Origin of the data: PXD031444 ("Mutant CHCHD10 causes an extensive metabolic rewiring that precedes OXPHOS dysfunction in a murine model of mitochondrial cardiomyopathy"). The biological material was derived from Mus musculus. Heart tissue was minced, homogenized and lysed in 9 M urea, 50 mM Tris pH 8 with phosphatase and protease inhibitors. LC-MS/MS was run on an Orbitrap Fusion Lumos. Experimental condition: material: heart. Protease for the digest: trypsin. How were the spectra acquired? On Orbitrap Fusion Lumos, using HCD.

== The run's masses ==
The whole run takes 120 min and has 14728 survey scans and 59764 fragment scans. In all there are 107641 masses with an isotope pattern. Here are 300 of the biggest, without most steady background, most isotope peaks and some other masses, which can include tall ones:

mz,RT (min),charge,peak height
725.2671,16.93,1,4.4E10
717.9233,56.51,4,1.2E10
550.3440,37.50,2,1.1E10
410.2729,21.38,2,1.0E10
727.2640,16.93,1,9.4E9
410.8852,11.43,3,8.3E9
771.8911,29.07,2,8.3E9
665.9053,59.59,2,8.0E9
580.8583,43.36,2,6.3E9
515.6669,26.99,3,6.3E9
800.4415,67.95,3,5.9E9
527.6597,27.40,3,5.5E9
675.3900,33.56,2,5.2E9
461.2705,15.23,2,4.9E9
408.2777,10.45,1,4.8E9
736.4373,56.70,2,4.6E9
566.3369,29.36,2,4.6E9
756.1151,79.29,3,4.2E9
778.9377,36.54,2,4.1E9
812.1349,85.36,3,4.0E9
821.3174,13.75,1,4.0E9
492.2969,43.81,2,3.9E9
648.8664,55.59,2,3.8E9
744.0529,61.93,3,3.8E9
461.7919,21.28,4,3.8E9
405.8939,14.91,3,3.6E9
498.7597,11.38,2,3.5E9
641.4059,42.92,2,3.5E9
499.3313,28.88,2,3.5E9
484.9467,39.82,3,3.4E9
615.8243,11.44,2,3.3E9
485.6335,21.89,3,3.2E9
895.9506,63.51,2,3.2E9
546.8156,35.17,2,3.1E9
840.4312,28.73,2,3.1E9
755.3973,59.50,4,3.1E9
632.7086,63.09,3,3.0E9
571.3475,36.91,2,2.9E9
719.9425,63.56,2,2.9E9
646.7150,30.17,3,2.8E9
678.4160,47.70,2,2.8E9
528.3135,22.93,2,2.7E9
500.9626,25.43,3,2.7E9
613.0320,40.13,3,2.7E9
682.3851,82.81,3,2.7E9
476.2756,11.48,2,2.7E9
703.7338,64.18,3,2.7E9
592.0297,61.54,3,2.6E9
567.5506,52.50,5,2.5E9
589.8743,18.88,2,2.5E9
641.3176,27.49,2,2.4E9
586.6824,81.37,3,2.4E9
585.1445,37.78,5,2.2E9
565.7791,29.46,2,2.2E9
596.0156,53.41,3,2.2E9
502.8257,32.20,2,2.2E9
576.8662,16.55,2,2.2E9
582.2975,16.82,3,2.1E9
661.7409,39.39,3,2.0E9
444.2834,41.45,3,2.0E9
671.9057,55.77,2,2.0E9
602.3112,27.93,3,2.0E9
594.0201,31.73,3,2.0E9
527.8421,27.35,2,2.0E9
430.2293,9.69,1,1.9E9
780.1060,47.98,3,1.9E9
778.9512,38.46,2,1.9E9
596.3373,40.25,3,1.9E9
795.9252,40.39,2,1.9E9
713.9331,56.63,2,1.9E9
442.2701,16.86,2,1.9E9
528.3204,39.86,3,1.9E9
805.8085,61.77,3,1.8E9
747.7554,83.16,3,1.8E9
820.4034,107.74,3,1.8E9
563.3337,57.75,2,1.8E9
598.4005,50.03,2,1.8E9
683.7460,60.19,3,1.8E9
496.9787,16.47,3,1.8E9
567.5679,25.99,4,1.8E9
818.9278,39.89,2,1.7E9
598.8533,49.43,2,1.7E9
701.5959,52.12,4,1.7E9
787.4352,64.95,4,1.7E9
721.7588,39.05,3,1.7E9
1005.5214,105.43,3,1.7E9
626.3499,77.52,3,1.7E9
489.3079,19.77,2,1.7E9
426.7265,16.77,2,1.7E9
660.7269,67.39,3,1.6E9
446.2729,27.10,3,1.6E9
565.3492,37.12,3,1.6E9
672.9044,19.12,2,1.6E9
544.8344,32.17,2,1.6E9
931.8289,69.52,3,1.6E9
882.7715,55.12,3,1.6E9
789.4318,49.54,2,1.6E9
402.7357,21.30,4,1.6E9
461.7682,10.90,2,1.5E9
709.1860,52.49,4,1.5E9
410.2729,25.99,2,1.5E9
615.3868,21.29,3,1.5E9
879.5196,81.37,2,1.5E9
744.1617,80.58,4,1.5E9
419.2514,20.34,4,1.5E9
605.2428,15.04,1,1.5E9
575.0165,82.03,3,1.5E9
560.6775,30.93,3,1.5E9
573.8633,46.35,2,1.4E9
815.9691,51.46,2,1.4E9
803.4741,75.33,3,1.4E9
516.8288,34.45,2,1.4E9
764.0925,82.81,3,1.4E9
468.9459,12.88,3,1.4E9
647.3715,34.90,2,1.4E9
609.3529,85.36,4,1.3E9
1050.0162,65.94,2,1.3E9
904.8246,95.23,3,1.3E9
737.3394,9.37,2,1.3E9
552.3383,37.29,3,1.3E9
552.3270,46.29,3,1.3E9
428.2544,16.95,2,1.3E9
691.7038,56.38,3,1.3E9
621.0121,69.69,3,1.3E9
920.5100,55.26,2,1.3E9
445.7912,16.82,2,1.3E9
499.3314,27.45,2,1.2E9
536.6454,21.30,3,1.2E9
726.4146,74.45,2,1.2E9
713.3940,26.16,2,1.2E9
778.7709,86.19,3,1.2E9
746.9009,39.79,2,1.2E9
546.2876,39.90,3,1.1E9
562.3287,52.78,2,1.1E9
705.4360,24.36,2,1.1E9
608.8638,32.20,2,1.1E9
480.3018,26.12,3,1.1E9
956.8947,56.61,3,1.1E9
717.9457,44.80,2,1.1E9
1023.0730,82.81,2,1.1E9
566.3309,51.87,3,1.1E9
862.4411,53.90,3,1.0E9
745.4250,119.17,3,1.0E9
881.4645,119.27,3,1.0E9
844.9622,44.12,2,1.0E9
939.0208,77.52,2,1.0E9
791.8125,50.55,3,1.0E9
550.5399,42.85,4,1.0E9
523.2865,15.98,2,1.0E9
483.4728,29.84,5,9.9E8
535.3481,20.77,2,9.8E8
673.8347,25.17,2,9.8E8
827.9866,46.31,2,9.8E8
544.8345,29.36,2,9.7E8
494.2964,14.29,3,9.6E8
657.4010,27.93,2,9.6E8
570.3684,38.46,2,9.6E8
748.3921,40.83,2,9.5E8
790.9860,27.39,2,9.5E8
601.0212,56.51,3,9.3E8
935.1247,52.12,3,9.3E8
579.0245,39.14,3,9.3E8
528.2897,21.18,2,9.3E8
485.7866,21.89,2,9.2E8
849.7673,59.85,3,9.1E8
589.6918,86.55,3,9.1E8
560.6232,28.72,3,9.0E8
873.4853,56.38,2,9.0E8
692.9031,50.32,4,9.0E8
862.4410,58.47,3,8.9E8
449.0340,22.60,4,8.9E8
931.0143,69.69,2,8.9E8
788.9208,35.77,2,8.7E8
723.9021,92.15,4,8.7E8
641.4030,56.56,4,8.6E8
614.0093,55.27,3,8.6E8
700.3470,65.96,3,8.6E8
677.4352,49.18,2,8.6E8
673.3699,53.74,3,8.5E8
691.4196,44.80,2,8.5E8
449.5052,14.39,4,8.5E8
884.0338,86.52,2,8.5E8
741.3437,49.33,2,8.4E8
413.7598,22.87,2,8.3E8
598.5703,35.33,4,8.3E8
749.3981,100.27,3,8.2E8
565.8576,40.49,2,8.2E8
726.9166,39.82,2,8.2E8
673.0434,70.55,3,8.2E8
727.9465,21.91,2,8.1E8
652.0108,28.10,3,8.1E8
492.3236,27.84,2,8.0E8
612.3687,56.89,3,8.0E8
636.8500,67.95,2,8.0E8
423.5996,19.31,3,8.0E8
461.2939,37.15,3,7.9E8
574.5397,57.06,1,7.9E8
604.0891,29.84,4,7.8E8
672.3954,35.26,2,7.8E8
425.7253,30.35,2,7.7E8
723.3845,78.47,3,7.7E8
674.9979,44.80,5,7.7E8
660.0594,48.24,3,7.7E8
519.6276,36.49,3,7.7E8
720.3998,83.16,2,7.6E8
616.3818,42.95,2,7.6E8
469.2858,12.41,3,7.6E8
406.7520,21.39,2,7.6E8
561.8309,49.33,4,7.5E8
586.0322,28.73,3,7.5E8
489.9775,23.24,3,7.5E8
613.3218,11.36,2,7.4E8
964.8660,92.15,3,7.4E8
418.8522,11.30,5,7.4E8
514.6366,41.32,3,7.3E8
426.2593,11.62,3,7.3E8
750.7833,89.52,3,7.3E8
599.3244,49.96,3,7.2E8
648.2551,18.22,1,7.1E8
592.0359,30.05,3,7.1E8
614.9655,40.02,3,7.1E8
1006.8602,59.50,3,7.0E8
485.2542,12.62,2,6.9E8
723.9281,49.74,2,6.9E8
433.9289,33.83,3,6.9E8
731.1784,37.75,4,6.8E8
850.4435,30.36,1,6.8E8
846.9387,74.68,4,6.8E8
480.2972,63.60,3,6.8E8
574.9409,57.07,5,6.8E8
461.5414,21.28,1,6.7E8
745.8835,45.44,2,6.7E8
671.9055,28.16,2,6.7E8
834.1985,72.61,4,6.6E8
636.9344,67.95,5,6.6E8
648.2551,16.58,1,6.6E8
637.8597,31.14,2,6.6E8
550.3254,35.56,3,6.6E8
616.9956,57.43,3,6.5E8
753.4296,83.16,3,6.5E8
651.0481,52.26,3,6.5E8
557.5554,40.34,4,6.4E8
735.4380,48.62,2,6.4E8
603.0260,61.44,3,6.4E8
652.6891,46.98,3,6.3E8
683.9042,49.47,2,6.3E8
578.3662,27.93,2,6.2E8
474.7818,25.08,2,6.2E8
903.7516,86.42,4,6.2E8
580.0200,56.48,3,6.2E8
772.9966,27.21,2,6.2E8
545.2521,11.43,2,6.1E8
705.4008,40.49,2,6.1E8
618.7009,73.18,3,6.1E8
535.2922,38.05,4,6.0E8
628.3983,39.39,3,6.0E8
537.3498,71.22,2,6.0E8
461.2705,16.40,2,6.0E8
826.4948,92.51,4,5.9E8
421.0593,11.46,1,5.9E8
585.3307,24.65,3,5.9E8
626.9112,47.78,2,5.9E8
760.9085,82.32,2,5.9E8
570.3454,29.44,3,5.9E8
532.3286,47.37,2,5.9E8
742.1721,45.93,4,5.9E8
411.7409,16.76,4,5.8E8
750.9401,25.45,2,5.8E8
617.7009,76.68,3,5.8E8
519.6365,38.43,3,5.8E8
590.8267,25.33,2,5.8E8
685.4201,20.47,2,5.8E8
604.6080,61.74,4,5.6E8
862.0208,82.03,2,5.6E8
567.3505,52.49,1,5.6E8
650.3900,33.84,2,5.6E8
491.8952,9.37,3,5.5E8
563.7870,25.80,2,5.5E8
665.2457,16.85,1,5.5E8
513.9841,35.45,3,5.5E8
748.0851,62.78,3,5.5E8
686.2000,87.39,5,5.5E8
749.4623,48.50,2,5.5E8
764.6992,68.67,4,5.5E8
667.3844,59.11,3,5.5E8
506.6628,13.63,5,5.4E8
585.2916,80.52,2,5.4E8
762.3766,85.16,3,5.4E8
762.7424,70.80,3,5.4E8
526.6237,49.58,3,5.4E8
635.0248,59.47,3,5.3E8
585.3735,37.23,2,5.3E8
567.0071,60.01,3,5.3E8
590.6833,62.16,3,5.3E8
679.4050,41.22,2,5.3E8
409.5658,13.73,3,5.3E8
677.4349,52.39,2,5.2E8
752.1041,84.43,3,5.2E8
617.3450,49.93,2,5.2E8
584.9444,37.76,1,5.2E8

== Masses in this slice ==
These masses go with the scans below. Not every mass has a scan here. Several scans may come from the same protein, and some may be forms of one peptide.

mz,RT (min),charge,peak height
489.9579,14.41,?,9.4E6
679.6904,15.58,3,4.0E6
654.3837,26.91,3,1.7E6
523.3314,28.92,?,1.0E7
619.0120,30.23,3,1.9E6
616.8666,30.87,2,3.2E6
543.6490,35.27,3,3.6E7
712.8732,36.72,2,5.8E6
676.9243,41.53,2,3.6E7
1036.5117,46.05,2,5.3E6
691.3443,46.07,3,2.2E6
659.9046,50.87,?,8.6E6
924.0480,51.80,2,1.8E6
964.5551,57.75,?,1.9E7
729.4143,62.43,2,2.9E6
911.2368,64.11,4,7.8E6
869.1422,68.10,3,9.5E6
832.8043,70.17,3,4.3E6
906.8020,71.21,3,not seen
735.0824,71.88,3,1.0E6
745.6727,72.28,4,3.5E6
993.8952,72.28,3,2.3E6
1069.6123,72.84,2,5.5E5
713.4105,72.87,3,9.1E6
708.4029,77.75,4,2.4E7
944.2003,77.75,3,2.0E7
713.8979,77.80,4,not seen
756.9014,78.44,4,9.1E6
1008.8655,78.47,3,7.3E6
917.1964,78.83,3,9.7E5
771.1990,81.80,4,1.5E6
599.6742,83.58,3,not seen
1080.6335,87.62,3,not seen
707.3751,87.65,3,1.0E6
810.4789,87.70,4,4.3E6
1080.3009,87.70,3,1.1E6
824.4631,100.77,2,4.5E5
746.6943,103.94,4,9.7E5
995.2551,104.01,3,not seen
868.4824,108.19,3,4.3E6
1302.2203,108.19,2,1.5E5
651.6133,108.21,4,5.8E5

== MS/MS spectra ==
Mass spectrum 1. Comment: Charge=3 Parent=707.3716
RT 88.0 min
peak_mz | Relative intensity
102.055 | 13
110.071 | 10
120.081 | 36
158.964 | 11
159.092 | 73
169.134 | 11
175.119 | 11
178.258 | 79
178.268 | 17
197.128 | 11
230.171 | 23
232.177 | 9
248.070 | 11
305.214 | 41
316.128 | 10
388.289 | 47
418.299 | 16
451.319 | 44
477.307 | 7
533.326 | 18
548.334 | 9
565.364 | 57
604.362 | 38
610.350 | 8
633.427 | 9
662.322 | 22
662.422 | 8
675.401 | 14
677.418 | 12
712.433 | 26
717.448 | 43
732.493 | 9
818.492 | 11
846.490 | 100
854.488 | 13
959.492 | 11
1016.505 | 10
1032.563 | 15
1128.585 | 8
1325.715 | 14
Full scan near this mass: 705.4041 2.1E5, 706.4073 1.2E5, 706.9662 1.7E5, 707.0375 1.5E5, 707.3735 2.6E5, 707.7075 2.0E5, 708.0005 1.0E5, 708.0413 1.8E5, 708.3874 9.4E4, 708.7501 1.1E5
Identified fragments:
451.32 y1+
565.36 y2+
712.43 y3+
959.49 y5+
418.30 b1+
533.33 b2+
604.36 b3+
717.45 b4+
846.49 b5+
1032.56 b6+
548.33 y2-NH3+
818.49 a5+
248.07 internal SC(cam)
316.13 internal EW
102.06 immonium E
120.08 immonium F
159.09 immonium W
305.21 whole tag
Possible identities:
1) (tmtpro)-LDALEWESC(cam)FNK(tmtpro), probability 99%

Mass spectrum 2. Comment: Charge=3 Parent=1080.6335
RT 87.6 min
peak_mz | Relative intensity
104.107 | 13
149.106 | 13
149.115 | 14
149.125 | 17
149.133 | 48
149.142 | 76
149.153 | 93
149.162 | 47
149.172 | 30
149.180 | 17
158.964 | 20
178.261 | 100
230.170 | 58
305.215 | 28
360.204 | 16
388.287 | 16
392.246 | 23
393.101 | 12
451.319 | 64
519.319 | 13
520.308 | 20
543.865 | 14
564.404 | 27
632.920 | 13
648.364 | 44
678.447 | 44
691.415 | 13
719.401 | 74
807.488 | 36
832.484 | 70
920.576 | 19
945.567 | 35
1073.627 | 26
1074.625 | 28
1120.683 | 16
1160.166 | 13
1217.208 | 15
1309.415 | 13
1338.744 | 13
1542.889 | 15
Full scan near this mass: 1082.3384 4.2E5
Identified fragments:
451.32 y1+
564.40 y2+
678.45 y3+
807.49 y4+
920.58 y5+
1120.68 y7+
392.25 b1+
520.31 b2+
648.36 b3+
719.40 b4+
832.48 b5+
945.57 b6+
1073.63 b7+
1160.17 b16++
1074.63 p-NH3+++
305.22 whole tag
Possible identities:
1) (tmtpro)-SQQALLQGQLAEK(tmtpro)DSLIENLK(tmtpro) with an M+1 precursor, probability 85%

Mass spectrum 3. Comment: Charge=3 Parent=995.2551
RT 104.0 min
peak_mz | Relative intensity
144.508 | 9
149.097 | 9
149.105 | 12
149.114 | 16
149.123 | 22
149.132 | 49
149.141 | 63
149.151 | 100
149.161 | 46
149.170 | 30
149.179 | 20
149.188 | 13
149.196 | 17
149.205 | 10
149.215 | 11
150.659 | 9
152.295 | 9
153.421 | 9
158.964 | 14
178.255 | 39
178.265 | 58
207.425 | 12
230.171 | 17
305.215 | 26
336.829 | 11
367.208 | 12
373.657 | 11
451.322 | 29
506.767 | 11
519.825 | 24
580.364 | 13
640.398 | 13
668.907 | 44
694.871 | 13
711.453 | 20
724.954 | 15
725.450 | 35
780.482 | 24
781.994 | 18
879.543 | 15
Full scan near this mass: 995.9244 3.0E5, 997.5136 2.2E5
Identified fragments:
451.32 y1+
580.36 y2+
780.48 y4+
879.54 y5+
519.83 b4++
640.40 b6++
668.91 b7++
725.45 b8++
781.99 b9++
305.22 whole tag
Possible identities:
1) (tmtpro)-AK(tmtpro)TELQGLIGQLDEVSLEK(tmtpro), probability 99%

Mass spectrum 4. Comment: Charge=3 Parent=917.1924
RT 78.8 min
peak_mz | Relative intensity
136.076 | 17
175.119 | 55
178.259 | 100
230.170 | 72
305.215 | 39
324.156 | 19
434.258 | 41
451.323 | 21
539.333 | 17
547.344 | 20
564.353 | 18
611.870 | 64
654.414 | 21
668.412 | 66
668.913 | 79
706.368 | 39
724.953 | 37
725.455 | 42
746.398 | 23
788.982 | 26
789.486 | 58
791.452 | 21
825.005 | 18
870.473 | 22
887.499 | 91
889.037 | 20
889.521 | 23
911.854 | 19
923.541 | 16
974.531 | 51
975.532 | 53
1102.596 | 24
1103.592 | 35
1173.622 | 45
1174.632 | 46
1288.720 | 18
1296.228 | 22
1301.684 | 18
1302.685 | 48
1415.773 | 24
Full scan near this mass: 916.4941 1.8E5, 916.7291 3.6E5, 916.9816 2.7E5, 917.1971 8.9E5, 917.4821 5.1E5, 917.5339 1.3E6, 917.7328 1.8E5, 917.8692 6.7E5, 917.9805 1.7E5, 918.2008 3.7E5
Identified fragments:
175.12 y1+
564.35 y4+
887.50 y7+
974.53 y8+
1102.60 y9+
1173.62 y10+
1301.68 y11+
434.26 b1+
547.34 b2+
611.87 b5++
668.41 b6++
724.95 b7++
788.98 b8++
870.47 y7-NH3+
923.54 b11-NH3++
324.16 internal PPE
789.49 internal IK(tmtpro)NE
136.08 immonium Y
305.22 whole tag
668.91 b6++ 13C
725.46 b7++ 13C
975.53 y8+ 13C
1174.63 y10+ 13C
Possible identities:
1) (tmtpro)-EIK(tmtpro)NELLQAQSPPELYLR, probability 90%

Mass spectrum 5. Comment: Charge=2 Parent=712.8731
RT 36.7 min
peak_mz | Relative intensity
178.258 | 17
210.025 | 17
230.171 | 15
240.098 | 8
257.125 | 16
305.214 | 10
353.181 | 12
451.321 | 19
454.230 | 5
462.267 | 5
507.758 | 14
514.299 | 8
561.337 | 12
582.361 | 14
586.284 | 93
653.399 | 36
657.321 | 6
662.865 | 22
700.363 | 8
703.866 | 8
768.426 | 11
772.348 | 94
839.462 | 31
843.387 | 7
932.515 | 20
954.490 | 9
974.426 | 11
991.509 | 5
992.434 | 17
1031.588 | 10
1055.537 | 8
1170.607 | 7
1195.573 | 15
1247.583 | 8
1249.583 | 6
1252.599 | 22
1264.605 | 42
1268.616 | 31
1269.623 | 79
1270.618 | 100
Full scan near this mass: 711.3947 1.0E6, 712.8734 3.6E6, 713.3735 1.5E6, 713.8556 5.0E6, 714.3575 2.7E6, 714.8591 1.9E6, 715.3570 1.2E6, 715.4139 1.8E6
Identified fragments:
451.32 y1+
653.40 y3+
768.43 y4+
839.46 y5+
586.28 b7+
657.32 b8+
772.35 b9+
974.43 b11+
703.87 p-H2O++
305.21 whole tag
Possible identities:
1) AAEGVSAADMAK(tmtpro), probability 35%

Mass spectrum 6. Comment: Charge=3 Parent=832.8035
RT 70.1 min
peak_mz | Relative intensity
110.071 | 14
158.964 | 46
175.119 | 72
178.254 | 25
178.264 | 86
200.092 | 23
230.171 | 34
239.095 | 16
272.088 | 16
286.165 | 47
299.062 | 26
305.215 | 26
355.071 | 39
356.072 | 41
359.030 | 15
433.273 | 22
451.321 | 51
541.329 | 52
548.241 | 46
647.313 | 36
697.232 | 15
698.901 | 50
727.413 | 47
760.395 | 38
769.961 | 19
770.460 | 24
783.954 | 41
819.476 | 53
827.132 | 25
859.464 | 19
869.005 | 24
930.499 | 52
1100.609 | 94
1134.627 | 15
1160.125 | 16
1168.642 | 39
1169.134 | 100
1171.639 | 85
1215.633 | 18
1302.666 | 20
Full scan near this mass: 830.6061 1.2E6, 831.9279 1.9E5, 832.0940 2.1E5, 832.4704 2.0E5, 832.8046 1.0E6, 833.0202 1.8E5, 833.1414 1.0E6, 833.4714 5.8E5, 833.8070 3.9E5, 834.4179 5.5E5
Identified fragments:
175.12 y1+
548.24 y5+
647.31 y6+
760.40 y7+
859.46 y8+
930.50 y9+
1100.61 y11+
1215.63 y12+
1302.67 y13+
433.27 b1+
541.33 b4++
698.90 b7++
727.41 b8++
783.95 b9++
819.48 b10++
869.01 b11++
827.13 p-NH3+++
305.22 whole tag
Possible identities:
1) (tmtpro)-QK(tmtpro)SELSDGIAVLVGSNDR, probability 99%

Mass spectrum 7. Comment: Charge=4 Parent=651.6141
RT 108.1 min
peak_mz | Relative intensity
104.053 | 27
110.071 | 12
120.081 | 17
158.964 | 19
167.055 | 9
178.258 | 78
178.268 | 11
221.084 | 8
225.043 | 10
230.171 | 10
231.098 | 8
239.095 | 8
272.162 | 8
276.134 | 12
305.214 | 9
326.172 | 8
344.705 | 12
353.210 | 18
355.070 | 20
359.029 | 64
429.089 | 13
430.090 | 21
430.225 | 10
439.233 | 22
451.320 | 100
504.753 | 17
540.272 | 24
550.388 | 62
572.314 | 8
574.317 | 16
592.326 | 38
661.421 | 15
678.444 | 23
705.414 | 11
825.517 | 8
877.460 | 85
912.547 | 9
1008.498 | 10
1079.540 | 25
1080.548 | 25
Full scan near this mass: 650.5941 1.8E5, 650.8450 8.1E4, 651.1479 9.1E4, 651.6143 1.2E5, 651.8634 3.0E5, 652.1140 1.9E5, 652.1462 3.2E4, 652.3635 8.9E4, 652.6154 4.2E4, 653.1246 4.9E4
Identified fragments:
451.32 y1+
550.39 y2+
678.44 y3+
825.52 y4+
912.55 y5+
592.33 b3+
705.41 b4+
877.46 b6+
1008.50 b7+
1079.54 b8+
661.42 y3-NH3+
574.32 b3-H2O+
231.10 internal TE
272.16 internal GTI
276.13 internal FQ
104.05 immonium M
120.08 immonium F
305.21 whole tag
1080.55 b8+ 13C
Possible identities:
1) (tmtpro)-EGTIGDMAVLGITESFQVK(tmtpro), probability 99%

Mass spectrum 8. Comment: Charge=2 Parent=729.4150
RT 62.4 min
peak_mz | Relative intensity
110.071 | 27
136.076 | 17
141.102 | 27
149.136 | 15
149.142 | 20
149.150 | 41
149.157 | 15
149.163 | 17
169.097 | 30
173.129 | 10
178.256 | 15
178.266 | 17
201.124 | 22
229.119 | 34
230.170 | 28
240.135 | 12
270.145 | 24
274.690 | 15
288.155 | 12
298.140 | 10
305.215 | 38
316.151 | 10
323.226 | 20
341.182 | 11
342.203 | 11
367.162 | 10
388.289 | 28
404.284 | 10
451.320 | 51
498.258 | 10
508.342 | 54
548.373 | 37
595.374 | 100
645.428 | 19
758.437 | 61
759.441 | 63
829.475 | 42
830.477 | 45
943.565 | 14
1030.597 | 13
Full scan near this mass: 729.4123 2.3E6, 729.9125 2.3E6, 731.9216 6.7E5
Identified fragments:
451.32 y1+
508.34 y2+
595.37 y3+
758.44 y4+
829.48 y5+
229.12 b2+
342.20 b3+
498.26 b5-H2O+
201.12 a2+
270.15 internal LSS-H2O
288.16 internal LSS
298.14 internal DLS-H2O
316.15 internal DLS
136.08 immonium Y
305.22 whole tag
830.48 y5+ 13C
Possible identities:
1) LDLSSLAYSGK(tmtpro), probability 99%

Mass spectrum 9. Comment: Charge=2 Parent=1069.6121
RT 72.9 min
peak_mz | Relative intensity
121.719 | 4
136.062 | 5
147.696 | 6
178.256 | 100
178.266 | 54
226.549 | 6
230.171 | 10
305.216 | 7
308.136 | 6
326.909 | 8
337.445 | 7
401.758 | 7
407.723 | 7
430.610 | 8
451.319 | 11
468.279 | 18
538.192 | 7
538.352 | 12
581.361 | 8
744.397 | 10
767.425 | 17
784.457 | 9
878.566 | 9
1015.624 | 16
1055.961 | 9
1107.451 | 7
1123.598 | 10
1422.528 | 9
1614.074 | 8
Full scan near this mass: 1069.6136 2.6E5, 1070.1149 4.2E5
Identified fragments:
451.32 y1+
538.35 y2+
878.57 y5+
1015.62 y6+
468.28 b1+
581.36 b2+
767.43 b4+
1123.60 b7+
744.40 b10++
305.22 whole tag
Possible identities:
1) (tmtpro)-YIADQLDHLNISK(tmtpro), probability 99%

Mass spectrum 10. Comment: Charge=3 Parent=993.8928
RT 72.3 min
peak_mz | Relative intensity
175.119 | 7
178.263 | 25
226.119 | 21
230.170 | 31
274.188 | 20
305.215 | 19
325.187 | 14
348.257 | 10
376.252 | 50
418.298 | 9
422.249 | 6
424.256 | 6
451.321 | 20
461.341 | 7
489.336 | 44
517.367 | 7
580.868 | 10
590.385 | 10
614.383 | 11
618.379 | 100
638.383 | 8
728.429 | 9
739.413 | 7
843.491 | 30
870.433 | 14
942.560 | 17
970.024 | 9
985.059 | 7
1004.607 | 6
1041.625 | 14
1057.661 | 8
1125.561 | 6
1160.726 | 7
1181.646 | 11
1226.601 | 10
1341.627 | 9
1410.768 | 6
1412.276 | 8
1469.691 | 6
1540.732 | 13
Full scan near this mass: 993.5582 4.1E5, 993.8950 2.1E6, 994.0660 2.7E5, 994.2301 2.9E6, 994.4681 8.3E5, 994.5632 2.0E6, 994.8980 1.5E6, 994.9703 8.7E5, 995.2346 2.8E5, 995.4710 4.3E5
Identified fragments:
451.32 y1+
614.38 y2+
728.43 y3+
1160.73 y4+
580.87 y4++
638.38 y5++
739.41 y7++
970.02 y12++
1181.65 y16++
376.25 b1+
489.34 b2+
618.38 b3+
843.49 b5+
942.56 b6+
1041.63 b7+
348.26 a1+
461.34 a2+
590.39 a3+
226.12 internal PQ
325.19 internal PQV
424.26 internal PQVV
305.22 whole tag
Possible identities:
1) (tmtpro)-AIEPQVVGFSGLSDDK(tmtpro)NYK(tmtpro), probability 99%

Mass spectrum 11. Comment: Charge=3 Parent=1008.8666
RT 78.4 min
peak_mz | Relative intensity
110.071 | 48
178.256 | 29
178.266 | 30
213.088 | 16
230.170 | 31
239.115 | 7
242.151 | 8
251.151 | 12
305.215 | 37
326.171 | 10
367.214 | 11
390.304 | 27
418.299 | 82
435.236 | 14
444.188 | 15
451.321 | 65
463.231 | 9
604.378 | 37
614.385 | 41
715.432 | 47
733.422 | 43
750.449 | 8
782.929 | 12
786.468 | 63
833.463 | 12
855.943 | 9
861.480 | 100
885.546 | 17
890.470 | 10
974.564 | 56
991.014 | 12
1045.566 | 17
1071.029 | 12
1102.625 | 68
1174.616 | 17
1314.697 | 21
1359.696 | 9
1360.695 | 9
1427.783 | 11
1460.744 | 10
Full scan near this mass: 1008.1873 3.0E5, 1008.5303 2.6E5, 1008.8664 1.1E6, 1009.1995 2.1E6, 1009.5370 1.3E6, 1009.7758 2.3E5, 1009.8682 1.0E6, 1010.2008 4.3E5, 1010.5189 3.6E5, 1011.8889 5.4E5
Identified fragments:
451.32 y1+
614.39 y2+
715.43 y3+
786.47 y4+
885.55 y5+
1045.57 y6+
1174.62 y7+
1359.70 y9+
1460.74 y10+
855.94 y12++
418.30 b1+
604.38 b2+
733.42 b3+
861.48 b4+
974.56 b5+
1102.63 b6+
1314.70 b8+
1427.78 b9+
782.93 b10++
890.47 b12++
390.30 a1+
213.09 internal PD
239.12 internal HT
242.15 internal QI
251.15 internal LH
326.17 internal PDL
444.19 internal WEQ
463.23 internal PDLH
110.07 immonium H
305.22 whole tag
1360.70 y9+ 13C
Possible identities:
1) (tmtpro)-IWEQIQPDLHTNAEC(cam)VATYK(tmtpro), probability 99%

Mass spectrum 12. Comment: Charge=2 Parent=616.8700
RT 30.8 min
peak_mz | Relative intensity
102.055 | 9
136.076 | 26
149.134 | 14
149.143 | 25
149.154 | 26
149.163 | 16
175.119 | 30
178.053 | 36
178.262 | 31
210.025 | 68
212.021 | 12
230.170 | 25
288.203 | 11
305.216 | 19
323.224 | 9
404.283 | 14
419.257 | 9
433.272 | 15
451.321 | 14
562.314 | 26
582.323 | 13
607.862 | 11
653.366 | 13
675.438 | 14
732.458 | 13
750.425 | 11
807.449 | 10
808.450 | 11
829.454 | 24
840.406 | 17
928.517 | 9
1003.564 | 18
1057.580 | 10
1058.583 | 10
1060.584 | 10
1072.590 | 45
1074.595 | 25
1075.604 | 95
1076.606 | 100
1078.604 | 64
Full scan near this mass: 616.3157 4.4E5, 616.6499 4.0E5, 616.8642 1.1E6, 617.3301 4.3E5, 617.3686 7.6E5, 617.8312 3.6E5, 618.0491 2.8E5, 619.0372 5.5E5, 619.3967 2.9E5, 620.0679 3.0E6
Identified fragments:
175.12 y1+
829.45 y9+
404.28 b1+
675.44 b4+
732.46 b5+
607.86 p-H2O++
305.22 whole tag
Possible identities:
1) (tmtpro)-VTGIGPSAAR, probability 90%

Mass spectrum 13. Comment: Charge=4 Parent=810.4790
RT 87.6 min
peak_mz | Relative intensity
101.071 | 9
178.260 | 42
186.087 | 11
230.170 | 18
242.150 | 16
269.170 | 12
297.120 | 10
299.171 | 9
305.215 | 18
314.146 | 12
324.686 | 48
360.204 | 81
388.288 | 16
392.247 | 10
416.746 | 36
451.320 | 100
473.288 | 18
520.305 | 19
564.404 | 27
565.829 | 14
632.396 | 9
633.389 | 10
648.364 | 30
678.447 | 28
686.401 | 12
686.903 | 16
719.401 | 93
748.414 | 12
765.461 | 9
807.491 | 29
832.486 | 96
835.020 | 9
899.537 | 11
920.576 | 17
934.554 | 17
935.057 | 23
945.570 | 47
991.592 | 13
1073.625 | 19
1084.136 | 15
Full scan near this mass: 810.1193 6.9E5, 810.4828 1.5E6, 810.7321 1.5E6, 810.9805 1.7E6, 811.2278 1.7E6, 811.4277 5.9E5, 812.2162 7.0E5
Identified fragments:
451.32 y1+
564.40 y2+
678.45 y3+
807.49 y4+
920.58 y5+
934.55 y11++
392.25 b1+
520.31 b2+
648.36 b3+
719.40 b4+
832.49 b5+
945.57 b6+
1073.63 b7+
186.09 internal QG
242.15 internal LQ
299.17 internal LQG
314.15 internal QGQ
633.39 internal AEK(tmtpro)
748.41 internal AEK(tmtpro)D
101.07 immonium Q
305.22 whole tag
935.06 y11++ 13C
Possible identities:
1) (tmtpro)-SQQALLQGQLAEK(tmtpro)DSLIENLK(tmtpro), probability 99%

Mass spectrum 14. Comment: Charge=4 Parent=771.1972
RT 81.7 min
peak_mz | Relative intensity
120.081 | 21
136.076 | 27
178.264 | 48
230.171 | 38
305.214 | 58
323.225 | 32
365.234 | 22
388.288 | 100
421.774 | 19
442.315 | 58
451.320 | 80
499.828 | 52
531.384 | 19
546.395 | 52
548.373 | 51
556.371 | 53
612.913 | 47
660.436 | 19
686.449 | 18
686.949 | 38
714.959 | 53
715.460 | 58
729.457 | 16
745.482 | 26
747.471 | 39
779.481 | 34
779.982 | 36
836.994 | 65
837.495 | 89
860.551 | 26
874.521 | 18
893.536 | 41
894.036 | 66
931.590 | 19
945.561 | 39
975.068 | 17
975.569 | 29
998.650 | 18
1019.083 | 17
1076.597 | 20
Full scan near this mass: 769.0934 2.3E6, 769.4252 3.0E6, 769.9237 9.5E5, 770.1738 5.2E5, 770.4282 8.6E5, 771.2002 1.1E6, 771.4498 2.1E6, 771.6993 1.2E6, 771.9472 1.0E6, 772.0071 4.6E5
Identified fragments:
451.32 y1+
442.32 y2++
998.65 y3+
499.83 y3++
556.37 y4++
612.91 y5++
686.45 y6++
714.96 y7++
779.48 y8++
836.99 y9++
893.54 y10++
975.07 y11++
546.40 b2+
660.44 b4+
747.47 b5+
860.55 b6+
931.59 b7+
729.46 b5-H2O+
365.23 b5-H2O++
421.77 b6-H2O++
120.08 immonium F
136.08 immonium Y
305.21 whole tag
715.46 y7++ 13C
779.98 y8++ 13C
837.50 y9++ 13C
894.04 y10++ 13C
975.57 y11++ 13C
Possible identities:
1) K(tmtpro)LGGSLADSYLDEGFLLDK(tmtpro)K(tmtpro), probability 99%

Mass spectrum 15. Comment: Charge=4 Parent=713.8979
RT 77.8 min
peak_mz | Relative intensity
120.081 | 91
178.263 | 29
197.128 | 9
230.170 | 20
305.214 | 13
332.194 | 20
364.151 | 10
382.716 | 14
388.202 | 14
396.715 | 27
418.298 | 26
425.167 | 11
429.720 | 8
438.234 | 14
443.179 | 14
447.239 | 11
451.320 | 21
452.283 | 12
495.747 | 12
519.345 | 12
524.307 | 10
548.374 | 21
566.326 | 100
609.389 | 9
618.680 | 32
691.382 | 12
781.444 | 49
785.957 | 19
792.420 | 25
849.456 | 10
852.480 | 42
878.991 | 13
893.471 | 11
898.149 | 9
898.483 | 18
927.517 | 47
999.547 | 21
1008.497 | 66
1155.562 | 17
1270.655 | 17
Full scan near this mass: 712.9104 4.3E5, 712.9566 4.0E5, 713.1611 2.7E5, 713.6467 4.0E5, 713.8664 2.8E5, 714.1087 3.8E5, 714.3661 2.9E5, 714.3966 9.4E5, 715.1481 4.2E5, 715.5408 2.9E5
Identified fragments: none made
Possible identities: no confident match

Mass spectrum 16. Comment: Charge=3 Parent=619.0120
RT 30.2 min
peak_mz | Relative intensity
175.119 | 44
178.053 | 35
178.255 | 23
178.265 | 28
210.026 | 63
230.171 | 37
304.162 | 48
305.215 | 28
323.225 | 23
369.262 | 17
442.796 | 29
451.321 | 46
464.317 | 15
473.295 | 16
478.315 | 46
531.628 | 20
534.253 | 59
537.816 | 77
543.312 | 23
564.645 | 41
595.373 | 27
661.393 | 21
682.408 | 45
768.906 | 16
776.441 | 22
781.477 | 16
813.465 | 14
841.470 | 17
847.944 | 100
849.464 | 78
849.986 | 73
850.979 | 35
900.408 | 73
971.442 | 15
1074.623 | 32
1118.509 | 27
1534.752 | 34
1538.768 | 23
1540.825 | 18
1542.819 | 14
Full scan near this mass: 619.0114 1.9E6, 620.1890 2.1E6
Identified fragments:
175.12 y1+
304.16 y2+
534.25 y4+
900.41 y8+
971.44 y9+
1118.51 y10+
369.26 b1++
442.80 b2++
478.32 b3++
661.39 b7++
776.44 b9++
305.22 whole tag
Possible identities:
1) (tmtpro)-K(tmtpro)FAPGPDTEER, probability 99%

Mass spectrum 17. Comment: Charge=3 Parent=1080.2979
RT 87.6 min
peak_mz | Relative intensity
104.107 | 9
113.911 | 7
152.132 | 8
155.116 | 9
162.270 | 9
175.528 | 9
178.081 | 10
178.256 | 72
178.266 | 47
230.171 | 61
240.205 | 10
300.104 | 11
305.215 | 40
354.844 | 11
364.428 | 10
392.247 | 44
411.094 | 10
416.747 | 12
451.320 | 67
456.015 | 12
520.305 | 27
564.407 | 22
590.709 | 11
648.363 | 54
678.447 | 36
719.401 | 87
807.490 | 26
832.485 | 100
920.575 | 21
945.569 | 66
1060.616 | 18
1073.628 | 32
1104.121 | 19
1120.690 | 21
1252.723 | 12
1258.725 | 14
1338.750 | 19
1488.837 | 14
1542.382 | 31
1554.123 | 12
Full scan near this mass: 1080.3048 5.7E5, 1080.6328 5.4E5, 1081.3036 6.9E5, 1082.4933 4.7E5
The same neutral mass as scan 13, at another charge and at about the same time. The peaks in common include that scan's b5+, b6+, b7+, y1+, y2+, y3+, y4+ and y5+.
Identified fragments:
451.32 y1+
564.41 y2+
678.45 y3+
807.49 y4+
920.58 y5+
1120.69 y7+
392.25 b1+
520.31 b2+
648.36 b3+
719.40 b4+
832.49 b5+
945.57 b6+
1073.63 b7+
305.22 whole tag
Possible identities:
1) (tmtpro)-SQQALLQGQLAEK(tmtpro)DSLIENLK(tmtpro), probability 99%

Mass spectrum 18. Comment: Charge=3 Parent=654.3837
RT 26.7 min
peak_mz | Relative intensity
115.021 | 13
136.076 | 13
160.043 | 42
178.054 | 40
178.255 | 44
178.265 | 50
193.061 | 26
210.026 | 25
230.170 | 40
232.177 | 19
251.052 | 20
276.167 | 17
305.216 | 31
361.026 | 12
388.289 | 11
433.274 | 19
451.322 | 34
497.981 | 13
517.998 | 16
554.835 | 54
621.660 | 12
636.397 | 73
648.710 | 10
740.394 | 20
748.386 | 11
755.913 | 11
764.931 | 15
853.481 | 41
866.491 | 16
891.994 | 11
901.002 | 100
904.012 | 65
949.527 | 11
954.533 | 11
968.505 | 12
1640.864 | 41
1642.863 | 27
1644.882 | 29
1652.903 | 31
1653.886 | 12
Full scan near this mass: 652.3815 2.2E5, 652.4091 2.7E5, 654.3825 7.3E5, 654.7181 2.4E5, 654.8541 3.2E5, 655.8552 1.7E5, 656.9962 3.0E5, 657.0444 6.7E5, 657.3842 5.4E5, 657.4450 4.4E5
Identified fragments:
451.32 y1+
740.39 y3+
853.48 y4+
968.51 y5+
764.93 y7++
433.27 b1+
554.84 b4++
755.91 b7++
648.71 p-NH3+++
305.22 whole tag
Possible identities:
1) (tmtpro)-QK(tmtpro)QDLC(cam)EK(tmtpro), probability 99%

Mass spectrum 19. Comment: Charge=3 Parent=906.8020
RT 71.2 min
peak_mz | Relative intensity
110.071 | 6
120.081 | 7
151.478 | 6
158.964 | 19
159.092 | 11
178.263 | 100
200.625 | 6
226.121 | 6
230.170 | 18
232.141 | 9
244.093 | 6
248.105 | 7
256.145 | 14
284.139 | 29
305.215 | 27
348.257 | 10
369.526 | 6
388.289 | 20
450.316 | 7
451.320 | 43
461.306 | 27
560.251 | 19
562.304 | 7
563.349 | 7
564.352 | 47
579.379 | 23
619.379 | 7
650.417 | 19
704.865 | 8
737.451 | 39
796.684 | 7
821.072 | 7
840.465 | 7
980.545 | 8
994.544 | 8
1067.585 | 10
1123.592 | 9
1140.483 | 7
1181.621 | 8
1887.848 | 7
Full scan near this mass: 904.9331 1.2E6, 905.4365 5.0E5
Identified fragments:
451.32 y1+
579.38 y2+
650.42 y3+
737.45 y4+
980.55 y6+
1067.59 y7+
1181.62 y8+
564.35 b2+
994.54 b5+
1123.59 b6+
562.30 b6++
704.87 b9++
560.25 internal PWFE
120.08 immonium F
159.09 immonium W
305.22 whole tag
Possible identities:
1) MK(tmtpro)PWFEVGEENSGWSAQK(tmtpro), probability 99%

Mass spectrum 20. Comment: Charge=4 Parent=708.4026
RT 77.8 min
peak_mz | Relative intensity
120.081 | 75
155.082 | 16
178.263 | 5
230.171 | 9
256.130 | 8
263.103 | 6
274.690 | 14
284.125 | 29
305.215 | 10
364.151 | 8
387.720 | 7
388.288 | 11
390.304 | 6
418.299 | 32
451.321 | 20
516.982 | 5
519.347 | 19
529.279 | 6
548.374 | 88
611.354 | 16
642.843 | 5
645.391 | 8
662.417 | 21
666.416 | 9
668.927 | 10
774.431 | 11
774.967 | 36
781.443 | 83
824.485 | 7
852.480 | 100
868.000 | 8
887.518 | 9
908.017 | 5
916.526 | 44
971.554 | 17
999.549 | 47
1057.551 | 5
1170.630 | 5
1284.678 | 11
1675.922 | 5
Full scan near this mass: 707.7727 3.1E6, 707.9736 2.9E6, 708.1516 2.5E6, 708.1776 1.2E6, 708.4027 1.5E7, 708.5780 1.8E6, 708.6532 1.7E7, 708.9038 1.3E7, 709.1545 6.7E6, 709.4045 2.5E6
Identified fragments:
451.32 y1+
548.37 y2+
274.69 y2++
662.42 y3+
668.93 y6++
774.97 y8++
516.98 y8+++
868.00 y10++
916.53 y11++
611.35 y11+++
418.30 b1+
519.35 b2+
666.42 b3+
781.44 b4+
852.48 b5+
999.55 b6+
645.39 y3-NH3+
887.52 y5-NH3+
908.02 y11-NH3++
390.30 a1+
824.49 a5+
971.55 a6+
155.08 internal PG
263.10 internal FD
284.13 internal PGE
364.15 internal TFD
774.43 internal EPDK(tmtpro)
120.08 immonium F
305.22 whole tag
Possible identities:
1) (tmtpro)-ITFDAFPGEPDK(tmtpro)ELNPK(tmtpro), probability 99%

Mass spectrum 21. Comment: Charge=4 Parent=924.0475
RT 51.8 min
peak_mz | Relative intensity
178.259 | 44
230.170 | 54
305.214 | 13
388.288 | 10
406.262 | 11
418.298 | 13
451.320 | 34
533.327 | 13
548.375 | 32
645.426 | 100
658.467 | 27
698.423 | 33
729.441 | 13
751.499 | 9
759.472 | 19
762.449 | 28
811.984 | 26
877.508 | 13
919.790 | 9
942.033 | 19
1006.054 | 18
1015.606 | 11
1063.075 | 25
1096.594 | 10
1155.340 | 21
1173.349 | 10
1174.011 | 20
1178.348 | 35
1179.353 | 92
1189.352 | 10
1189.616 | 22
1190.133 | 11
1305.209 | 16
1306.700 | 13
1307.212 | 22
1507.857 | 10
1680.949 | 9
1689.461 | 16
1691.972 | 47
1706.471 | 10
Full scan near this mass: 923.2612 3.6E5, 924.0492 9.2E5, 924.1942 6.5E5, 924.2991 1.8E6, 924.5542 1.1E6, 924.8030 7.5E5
Identified fragments: none made
Possible identities: not identified

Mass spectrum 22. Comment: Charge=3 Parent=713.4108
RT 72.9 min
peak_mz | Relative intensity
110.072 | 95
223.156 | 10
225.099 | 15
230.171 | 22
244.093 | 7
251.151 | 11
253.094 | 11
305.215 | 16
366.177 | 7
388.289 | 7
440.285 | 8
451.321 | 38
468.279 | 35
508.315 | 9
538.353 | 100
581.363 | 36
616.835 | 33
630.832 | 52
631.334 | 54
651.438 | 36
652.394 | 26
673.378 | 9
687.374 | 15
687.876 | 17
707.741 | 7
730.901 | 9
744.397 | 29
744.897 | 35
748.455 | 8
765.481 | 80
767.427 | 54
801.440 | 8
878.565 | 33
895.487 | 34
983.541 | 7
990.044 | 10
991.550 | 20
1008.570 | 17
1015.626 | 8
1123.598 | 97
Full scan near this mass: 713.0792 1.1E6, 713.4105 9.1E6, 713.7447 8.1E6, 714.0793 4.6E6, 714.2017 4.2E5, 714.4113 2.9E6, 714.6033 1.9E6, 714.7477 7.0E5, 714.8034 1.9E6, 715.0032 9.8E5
The same neutral mass as scan 9, at another charge and at about the same time. The peaks in common include scan 9's b2+, b4+, b7+, b10++, y1+, y2+, y5+ and y6+.
Identified fragments:
451.32 y1+
538.35 y2+
651.44 y3+
765.48 y4+
878.57 y5+
1015.63 y6+
508.32 y6++
468.28 b1+
581.36 b2+
652.39 b3+
767.43 b4+
895.49 b5+
1008.57 b6+
1123.60 b7+
630.83 b8++
687.37 b9++
744.40 b10++
748.46 y4-NH3+
991.55 b6-NH3+
440.29 a1+
707.74 p-NH3+++
223.16 internal HL-CO
225.10 internal DH-CO
244.09 internal DQ
251.15 internal HL
253.09 internal DH
366.18 internal LDH
110.07 immonium H
305.22 whole tag
631.33 b8++ 13C
687.88 b9++ 13C
744.90 b10++ 13C
Possible identities:
1) (tmtpro)-YIADQLDHLNISK(tmtpro), probability 99%

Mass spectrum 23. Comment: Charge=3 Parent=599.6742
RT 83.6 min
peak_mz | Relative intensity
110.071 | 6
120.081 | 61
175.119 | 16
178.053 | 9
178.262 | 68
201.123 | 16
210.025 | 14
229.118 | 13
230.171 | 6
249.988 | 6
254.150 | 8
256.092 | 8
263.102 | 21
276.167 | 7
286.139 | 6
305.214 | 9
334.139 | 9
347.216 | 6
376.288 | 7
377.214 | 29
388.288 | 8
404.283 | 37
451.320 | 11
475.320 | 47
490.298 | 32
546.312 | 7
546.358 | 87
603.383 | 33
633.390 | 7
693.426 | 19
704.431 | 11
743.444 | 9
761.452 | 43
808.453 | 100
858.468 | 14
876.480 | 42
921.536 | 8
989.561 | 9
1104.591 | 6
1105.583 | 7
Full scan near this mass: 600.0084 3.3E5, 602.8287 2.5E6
Identified fragments:
175.12 y1+
276.17 y2+
377.21 y3+
490.30 y4+
603.38 y5+
704.43 y6+
761.45 y7+
876.48 y8+
989.56 y9+
1104.59 y10+
404.28 b1+
475.32 b2+
546.36 b3+
693.43 b4+
808.45 b5+
921.54 b6+
743.44 y7-H2O+
858.47 y8-H2O+
376.29 a1+
201.12 internal DL-CO
229.12 internal DL
263.10 internal FD
286.14 internal LDG
334.14 internal AFD
120.08 immonium F
305.21 whole tag
Possible identities:
1) (tmtpro)-VAAFDLDGTLITTR, probability 99%

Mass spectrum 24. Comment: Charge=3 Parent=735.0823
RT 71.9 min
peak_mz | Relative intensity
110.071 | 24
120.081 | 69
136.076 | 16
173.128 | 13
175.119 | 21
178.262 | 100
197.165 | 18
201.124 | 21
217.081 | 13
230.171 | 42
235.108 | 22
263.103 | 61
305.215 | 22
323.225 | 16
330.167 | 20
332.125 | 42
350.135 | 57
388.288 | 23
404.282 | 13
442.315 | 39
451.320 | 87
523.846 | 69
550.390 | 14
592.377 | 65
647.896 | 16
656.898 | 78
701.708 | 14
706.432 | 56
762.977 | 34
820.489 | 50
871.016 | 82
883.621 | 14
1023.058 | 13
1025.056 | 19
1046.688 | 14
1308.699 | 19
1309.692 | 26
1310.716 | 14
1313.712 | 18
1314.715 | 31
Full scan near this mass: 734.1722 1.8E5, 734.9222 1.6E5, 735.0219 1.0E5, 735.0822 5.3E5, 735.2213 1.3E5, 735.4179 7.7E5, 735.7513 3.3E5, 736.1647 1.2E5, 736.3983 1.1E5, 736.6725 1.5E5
Identified fragments: none made
Possible identities: unassigned

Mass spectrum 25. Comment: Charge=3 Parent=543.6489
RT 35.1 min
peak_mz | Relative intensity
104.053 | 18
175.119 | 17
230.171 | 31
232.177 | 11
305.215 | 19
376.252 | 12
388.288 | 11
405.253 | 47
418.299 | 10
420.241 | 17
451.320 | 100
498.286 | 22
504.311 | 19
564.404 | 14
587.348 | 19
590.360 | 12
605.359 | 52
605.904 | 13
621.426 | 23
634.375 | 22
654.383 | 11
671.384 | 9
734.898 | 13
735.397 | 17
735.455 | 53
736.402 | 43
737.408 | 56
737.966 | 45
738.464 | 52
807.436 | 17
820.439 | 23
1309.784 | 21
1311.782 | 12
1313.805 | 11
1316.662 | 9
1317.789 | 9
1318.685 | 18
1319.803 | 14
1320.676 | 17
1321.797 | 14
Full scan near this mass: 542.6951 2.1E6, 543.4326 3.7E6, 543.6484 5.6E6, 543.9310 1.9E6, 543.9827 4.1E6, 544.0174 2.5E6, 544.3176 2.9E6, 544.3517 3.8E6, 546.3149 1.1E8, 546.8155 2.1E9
Identified fragments:
451.32 y1+
564.40 y2+
621.43 y3+
376.25 b1+
504.31 b2+
605.36 b3+
736.40 b4+
807.44 b5+
587.35 b3-H2O+
104.05 immonium M
305.22 whole tag
Possible identities:
1) (tmtpro)-AQTMANSGIK(tmtpro), probability 99%

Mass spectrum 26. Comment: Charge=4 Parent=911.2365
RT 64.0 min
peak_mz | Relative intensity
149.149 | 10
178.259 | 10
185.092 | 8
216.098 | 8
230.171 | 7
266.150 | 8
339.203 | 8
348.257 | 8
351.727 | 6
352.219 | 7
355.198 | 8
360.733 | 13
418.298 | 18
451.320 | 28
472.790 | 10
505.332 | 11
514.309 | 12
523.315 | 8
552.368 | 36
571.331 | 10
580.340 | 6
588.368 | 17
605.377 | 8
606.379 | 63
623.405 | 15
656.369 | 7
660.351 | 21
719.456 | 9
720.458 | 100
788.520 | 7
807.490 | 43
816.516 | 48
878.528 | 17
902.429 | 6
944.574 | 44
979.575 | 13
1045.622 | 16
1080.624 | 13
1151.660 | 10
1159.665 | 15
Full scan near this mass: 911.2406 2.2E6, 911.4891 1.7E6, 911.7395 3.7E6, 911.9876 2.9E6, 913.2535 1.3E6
Identified fragments:
451.32 y1+
552.37 y2+
623.41 y3+
720.46 y4+
360.73 y4++
807.49 y5+
878.53 y6+
979.58 y7+
1080.62 y8+
1151.66 y9+
418.30 b1+
505.33 b2+
606.38 b3+
816.52 b5+
944.57 b6+
1045.62 b7+
1159.67 b8+
351.73 y4-H2O++
352.22 y4-NH3++
588.37 b3-H2O+
788.52 a5+
185.09 internal SP
216.10 internal TN
339.20 internal PLQ
355.20 internal PSVA
Possible identities:
1) (tmtpro)-LSTPLQTNC(cam)TASESVVQSPSVATTASPATK(tmtpro), probability 99%

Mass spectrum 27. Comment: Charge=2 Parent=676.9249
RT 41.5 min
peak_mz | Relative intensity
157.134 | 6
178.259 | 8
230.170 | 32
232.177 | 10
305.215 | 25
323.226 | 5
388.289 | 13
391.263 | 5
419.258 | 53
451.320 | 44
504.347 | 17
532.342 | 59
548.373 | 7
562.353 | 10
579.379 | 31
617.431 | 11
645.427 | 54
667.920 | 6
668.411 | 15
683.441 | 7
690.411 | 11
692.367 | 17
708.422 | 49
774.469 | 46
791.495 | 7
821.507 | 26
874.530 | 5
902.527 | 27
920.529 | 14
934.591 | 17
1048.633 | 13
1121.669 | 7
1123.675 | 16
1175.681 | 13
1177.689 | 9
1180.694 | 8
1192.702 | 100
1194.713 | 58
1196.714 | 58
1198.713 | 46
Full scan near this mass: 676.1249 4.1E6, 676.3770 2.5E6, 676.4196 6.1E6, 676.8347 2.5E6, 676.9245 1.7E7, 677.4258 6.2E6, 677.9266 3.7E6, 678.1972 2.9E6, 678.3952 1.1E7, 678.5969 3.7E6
Identified fragments:
451.32 y1+
579.38 y3+
708.42 y4+
821.51 y5+
934.59 y6+
419.26 b1+
532.34 b2+
645.43 b3+
774.47 b4+
902.53 b6+
562.35 y3-NH3+
690.41 y4-H2O+
391.26 a1+
504.35 a2+
617.43 a3+
874.53 a6+
667.92 p-H2O++
668.41 p-NH3++
305.22 whole tag
Possible identities:
1) (tmtpro)-NLLEAGK(tmtpro), probability 95%

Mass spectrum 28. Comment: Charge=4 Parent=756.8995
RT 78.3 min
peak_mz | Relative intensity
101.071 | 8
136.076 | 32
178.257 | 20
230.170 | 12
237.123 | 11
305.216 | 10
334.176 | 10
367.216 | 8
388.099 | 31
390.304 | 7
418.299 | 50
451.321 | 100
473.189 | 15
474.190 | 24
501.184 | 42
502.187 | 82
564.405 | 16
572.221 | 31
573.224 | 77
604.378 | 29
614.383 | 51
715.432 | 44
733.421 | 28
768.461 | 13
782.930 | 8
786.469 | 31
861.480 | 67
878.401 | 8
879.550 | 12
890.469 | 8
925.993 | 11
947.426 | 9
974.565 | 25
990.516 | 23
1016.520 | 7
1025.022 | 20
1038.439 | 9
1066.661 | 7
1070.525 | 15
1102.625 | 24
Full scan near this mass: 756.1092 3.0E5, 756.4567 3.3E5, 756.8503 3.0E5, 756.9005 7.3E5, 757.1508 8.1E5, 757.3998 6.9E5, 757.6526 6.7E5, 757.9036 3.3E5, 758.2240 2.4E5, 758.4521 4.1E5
Same neutral mass as scan 11, at another charge and at about the same time. The peaks in common include that scan's b5+, b6+, b10++, b12++, y1+, y2+, y3+ and y4+.
Identified fragments:
451.32 y1+
614.38 y2+
715.43 y3+
786.47 y4+
418.30 b1+
604.38 b2+
733.42 b3+
861.48 b4+
974.57 b5+
1102.63 b6+
782.93 b10++
890.47 b12++
925.99 b13++
990.52 b14++
1070.53 b15++
768.46 y4-H2O+
390.30 a1+
101.07 immonium Q
136.08 immonium Y
305.22 whole tag
Possible identities:
1) (tmtpro)-IWEQIQPDLHTNAEC(cam)VATYK(tmtpro), probability 99%

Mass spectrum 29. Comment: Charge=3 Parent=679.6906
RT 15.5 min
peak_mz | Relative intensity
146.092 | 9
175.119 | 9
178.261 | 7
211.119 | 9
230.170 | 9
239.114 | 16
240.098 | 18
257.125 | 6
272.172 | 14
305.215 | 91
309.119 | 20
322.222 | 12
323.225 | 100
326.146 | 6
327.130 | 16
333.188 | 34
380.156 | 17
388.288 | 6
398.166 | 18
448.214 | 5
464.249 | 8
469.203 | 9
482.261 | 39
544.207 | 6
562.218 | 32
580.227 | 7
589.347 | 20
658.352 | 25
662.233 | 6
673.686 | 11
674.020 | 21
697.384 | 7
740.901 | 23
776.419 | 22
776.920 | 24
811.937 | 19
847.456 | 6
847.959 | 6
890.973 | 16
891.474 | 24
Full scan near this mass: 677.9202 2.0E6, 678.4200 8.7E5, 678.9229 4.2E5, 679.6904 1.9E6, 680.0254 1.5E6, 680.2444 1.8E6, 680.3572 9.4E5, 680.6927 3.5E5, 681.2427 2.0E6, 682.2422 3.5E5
Identified fragments:
175.12 y1+
333.19 y3+
448.21 y4+
658.35 y6+
589.35 y8++
697.38 y10++
740.90 y11++
776.42 y12++
811.94 y13++
847.46 y14++
890.97 y15++
257.13 b2+
239.11 b2-H2O+
240.10 b2-NH3+
326.15 b3-H2O+
327.13 b3-NH3+
398.17 b4-NH3+
469.20 b5-NH3+
673.69 p-H2O+++
674.02 p-NH3+++
305.22 whole tag
776.92 y12++ 13C
847.96 y14++ 13C
891.47 y15++ 13C
Possible identities:
1) QQSAAASTDSK(tmtpro)PIDASR, probability 99%

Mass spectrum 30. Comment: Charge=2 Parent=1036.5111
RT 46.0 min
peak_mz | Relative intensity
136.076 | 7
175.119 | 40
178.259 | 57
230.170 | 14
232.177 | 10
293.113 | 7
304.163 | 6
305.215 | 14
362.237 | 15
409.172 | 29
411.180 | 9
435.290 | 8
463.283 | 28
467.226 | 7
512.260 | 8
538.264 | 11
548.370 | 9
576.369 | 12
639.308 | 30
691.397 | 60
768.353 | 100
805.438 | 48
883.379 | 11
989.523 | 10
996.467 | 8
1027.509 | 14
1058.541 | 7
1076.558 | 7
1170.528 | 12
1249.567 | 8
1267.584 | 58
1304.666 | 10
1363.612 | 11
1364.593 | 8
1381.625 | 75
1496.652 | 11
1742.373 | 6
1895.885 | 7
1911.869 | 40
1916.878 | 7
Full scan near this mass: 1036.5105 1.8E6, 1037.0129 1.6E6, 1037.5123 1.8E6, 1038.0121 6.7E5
Identified fragments:
175.12 y1+
304.16 y2+
467.23 y3+
538.26 y4+
639.31 y5+
768.35 y6+
883.38 y7+
996.47 y8+
1170.53 y10+
1267.58 y11+
1381.63 y12+
1496.65 y13+
362.24 b1+
463.28 b2+
576.37 b3+
691.40 b4+
805.44 b5+
989.52 b7+
1076.56 b8+
1304.67 b10+
1249.57 y11-H2O+
1363.61 y12-H2O+
1364.59 y12-NH3+
1058.54 b8-H2O+
435.29 a2+
548.37 a3+
1027.51 p-H2O++
293.11 internal YE
136.08 immonium Y
305.22 whole tag
Possible identities:
1) (tmtpro)-GTLDNPSSLDETAYER, probability 99%

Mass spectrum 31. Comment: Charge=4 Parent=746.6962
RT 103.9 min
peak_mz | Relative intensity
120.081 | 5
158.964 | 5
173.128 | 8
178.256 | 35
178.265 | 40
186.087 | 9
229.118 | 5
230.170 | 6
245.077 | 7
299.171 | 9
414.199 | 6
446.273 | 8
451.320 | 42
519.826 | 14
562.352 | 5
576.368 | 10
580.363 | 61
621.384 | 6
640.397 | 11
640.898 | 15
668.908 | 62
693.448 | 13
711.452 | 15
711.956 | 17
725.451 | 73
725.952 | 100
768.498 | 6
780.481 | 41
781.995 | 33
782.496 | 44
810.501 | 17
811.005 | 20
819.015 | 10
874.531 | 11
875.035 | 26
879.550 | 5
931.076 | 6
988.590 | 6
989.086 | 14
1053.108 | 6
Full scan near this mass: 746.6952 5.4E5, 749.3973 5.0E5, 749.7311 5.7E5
The same neutral mass as scan 3, in a different charge state and at about the same time. Shared peaks include that scan's b6++, b7++, b8++, b9++, y1+, y2+, y4+ and y5+.
Identified fragments:
451.32 y1+
580.36 y2+
693.45 y3+
780.48 y4+
879.55 y5+
519.83 b4++
576.37 b5++
640.40 b6++
668.91 b7++
725.45 b8++
782.00 b9++
810.50 b10++
874.53 b11++
931.08 b12++
988.59 b13++
1053.11 b14++
562.35 y2-H2O+
186.09 internal QG
229.12 internal LD
245.08 internal DE
299.17 internal LQG
414.20 internal GQLD
640.90 b6++ 13C
725.95 b8++ 13C
782.50 b9++ 13C
811.01 b10++ 13C
989.09 b13++ 13C
Possible identities:
1) (tmtpro)-AK(tmtpro)TELQGLIGQLDEVSLEK(tmtpro), probability 99%

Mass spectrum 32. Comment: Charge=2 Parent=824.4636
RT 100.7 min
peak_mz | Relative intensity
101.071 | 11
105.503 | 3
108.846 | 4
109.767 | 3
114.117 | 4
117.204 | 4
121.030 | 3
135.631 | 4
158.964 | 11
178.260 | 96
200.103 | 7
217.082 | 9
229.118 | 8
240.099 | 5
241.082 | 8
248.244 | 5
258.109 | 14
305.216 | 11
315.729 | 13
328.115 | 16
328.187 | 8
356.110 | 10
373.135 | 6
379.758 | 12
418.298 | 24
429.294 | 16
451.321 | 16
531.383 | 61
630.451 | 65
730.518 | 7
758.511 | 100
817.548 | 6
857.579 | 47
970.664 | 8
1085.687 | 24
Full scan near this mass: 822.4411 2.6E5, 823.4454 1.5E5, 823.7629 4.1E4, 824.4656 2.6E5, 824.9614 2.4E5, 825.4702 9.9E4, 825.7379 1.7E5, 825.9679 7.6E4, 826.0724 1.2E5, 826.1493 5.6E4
Identified fragments:
418.30 b1+
531.38 b2+
630.45 b3+
758.51 b4+
857.58 b5+
970.66 b6+
1085.69 b7+
217.08 y2-H2O+
730.52 a4+
200.10 internal AQ
229.12 internal LD
240.10 internal QE-H2O
258.11 internal QE
328.19 internal VLD
373.14 internal QED
101.07 immonium Q
305.22 whole tag
Possible identities:
1) (tmtpro)-LLVQVLDAQEDT, probability 99%

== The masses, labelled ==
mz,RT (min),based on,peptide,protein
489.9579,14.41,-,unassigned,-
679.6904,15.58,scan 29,QQSAAASTDSK(tmtpro)PIDASR,Aimp1
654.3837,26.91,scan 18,(tmtpro)-QK(tmtpro)QDLC(cam)EK(tmtpro),Trim55
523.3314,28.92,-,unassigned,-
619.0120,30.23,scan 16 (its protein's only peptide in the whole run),(tmtpro)-K(tmtpro)FAPGPDTEER,Thtpa (rests on one peptide)
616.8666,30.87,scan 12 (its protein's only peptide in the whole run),(tmtpro)-VTGIGPSAAR,Polb (rests on one peptide)
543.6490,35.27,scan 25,(tmtpro)-AQTMANSGIK(tmtpro),Aimp1
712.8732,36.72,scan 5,AAEGVSAADMAK(tmtpro) (only a guess),"Rbm28, if the peptide is right"
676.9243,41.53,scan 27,(tmtpro)-NLLEAGK(tmtpro),Rbm28
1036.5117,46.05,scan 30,(tmtpro)-GTLDNPSSLDETAYER,Fxn
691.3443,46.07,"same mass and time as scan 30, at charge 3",(tmtpro)-GTLDNPSSLDETAYER,Fxn
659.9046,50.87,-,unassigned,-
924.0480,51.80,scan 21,unassigned,-
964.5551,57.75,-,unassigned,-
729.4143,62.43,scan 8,LDLSSLAYSGK(tmtpro),Fxn
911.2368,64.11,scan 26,(tmtpro)-LSTPLQTNC(cam)TASESVVQSPSVATTASPATK(tmtpro),Aimp1
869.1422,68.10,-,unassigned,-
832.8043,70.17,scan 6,(tmtpro)-QK(tmtpro)SELSDGIAVLVGSNDR,Trim55
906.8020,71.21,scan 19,MK(tmtpro)PWFEVGEENSGWSAQK(tmtpro),Uso1
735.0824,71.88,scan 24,unassigned,-
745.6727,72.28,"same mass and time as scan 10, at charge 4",(tmtpro)-AIEPQVVGFSGLSDDK(tmtpro)NYK(tmtpro),Bag5
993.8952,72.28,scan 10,(tmtpro)-AIEPQVVGFSGLSDDK(tmtpro)NYK(tmtpro),Bag5
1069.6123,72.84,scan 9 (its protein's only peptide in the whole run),(tmtpro)-YIADQLDHLNISK(tmtpro),Mrpl57 (rests on one peptide)
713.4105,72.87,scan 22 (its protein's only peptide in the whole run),(tmtpro)-YIADQLDHLNISK(tmtpro),Mrpl57 (rests on one peptide)
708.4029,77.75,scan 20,(tmtpro)-ITFDAFPGEPDK(tmtpro)ELNPK(tmtpro),Aimp1
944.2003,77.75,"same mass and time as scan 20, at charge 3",(tmtpro)-ITFDAFPGEPDK(tmtpro)ELNPK(tmtpro),Aimp1
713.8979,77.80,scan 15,unassigned,-
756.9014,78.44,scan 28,(tmtpro)-IWEQIQPDLHTNAEC(cam)VATYK(tmtpro),Aimp1
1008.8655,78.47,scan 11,(tmtpro)-IWEQIQPDLHTNAEC(cam)VATYK(tmtpro),Aimp1
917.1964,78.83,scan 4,(tmtpro)-EIK(tmtpro)NELLQAQSPPELYLR,Bag5
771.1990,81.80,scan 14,K(tmtpro)LGGSLADSYLDEGFLLDK(tmtpro)K(tmtpro),Cct2
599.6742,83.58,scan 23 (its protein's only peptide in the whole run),(tmtpro)-VAAFDLDGTLITTR,Pnkp (rests on one peptide)
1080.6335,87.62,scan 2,(tmtpro)-SQQALLQGQLAEK(tmtpro)DSLIENLK(tmtpro) with an M+1 precursor,Uso1
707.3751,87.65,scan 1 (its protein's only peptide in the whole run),(tmtpro)-LDALEWESC(cam)FNK(tmtpro),Gbf1 (rests on one peptide)
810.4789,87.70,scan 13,(tmtpro)-SQQALLQGQLAEK(tmtpro)DSLIENLK(tmtpro),Uso1
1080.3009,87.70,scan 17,(tmtpro)-SQQALLQGQLAEK(tmtpro)DSLIENLK(tmtpro),Uso1
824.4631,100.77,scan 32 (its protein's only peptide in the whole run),(tmtpro)-LLVQVLDAQEDT,Scgb1c1 (rests on one peptide)
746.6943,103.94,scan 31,(tmtpro)-AK(tmtpro)TELQGLIGQLDEVSLEK(tmtpro),Bag5
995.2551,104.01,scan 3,(tmtpro)-AK(tmtpro)TELQGLIGQLDEVSLEK(tmtpro),Bag5
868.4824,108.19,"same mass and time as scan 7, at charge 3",(tmtpro)-EGTIGDMAVLGITESFQVK(tmtpro),Cct2
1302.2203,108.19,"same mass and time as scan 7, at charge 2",(tmtpro)-EGTIGDMAVLGITESFQVK(tmtpro),Cct2
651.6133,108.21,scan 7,(tmtpro)-EGTIGDMAVLGITESFQVK(tmtpro),Cct2

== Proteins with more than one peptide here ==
- Scans 2, 13, 17 and 19: 2 peptides of General vesicular transport factor p115 (Uso1, Q9Z1Z0). These scans cover residues 259-276 and 744-764 of its 959 residues.
- Scans 3, 4, 10 and 31: 3 peptides of BAG family molecular chaperone regulator 5 (Bag5, Q8CI32). These scans cover residues 22-40 and 288-324 of its 447 residues.
- Scans 6 and 18: 2 peptides of Tripartite motif-containing 55 (Trim55, G3X8Y1). These scans cover residues 168-185 and 207-214 of its 545 residues.
- Scans 7 and 14: 2 peptides of T-complex protein 1 subunit beta (Cct2, P80314). These scans cover residues 204-223 and 482-500 of its 535 residues.
- Scans 8 and 30: 2 peptides of Frataxin, mitochondrial (Fxn, O35943). These scans cover residues 79-94 and 195-205 of its 207 residues.
- Scans 11, 20, 25, 26, 28 and 29: 5 peptides of Aminoacyl tRNA synthase complex-interacting multifunctional protein 1 (Aimp1, P31230). These scans cover residues 82-111, 136-152, 249-265, 268-287 and 301-310 of its 310 residues.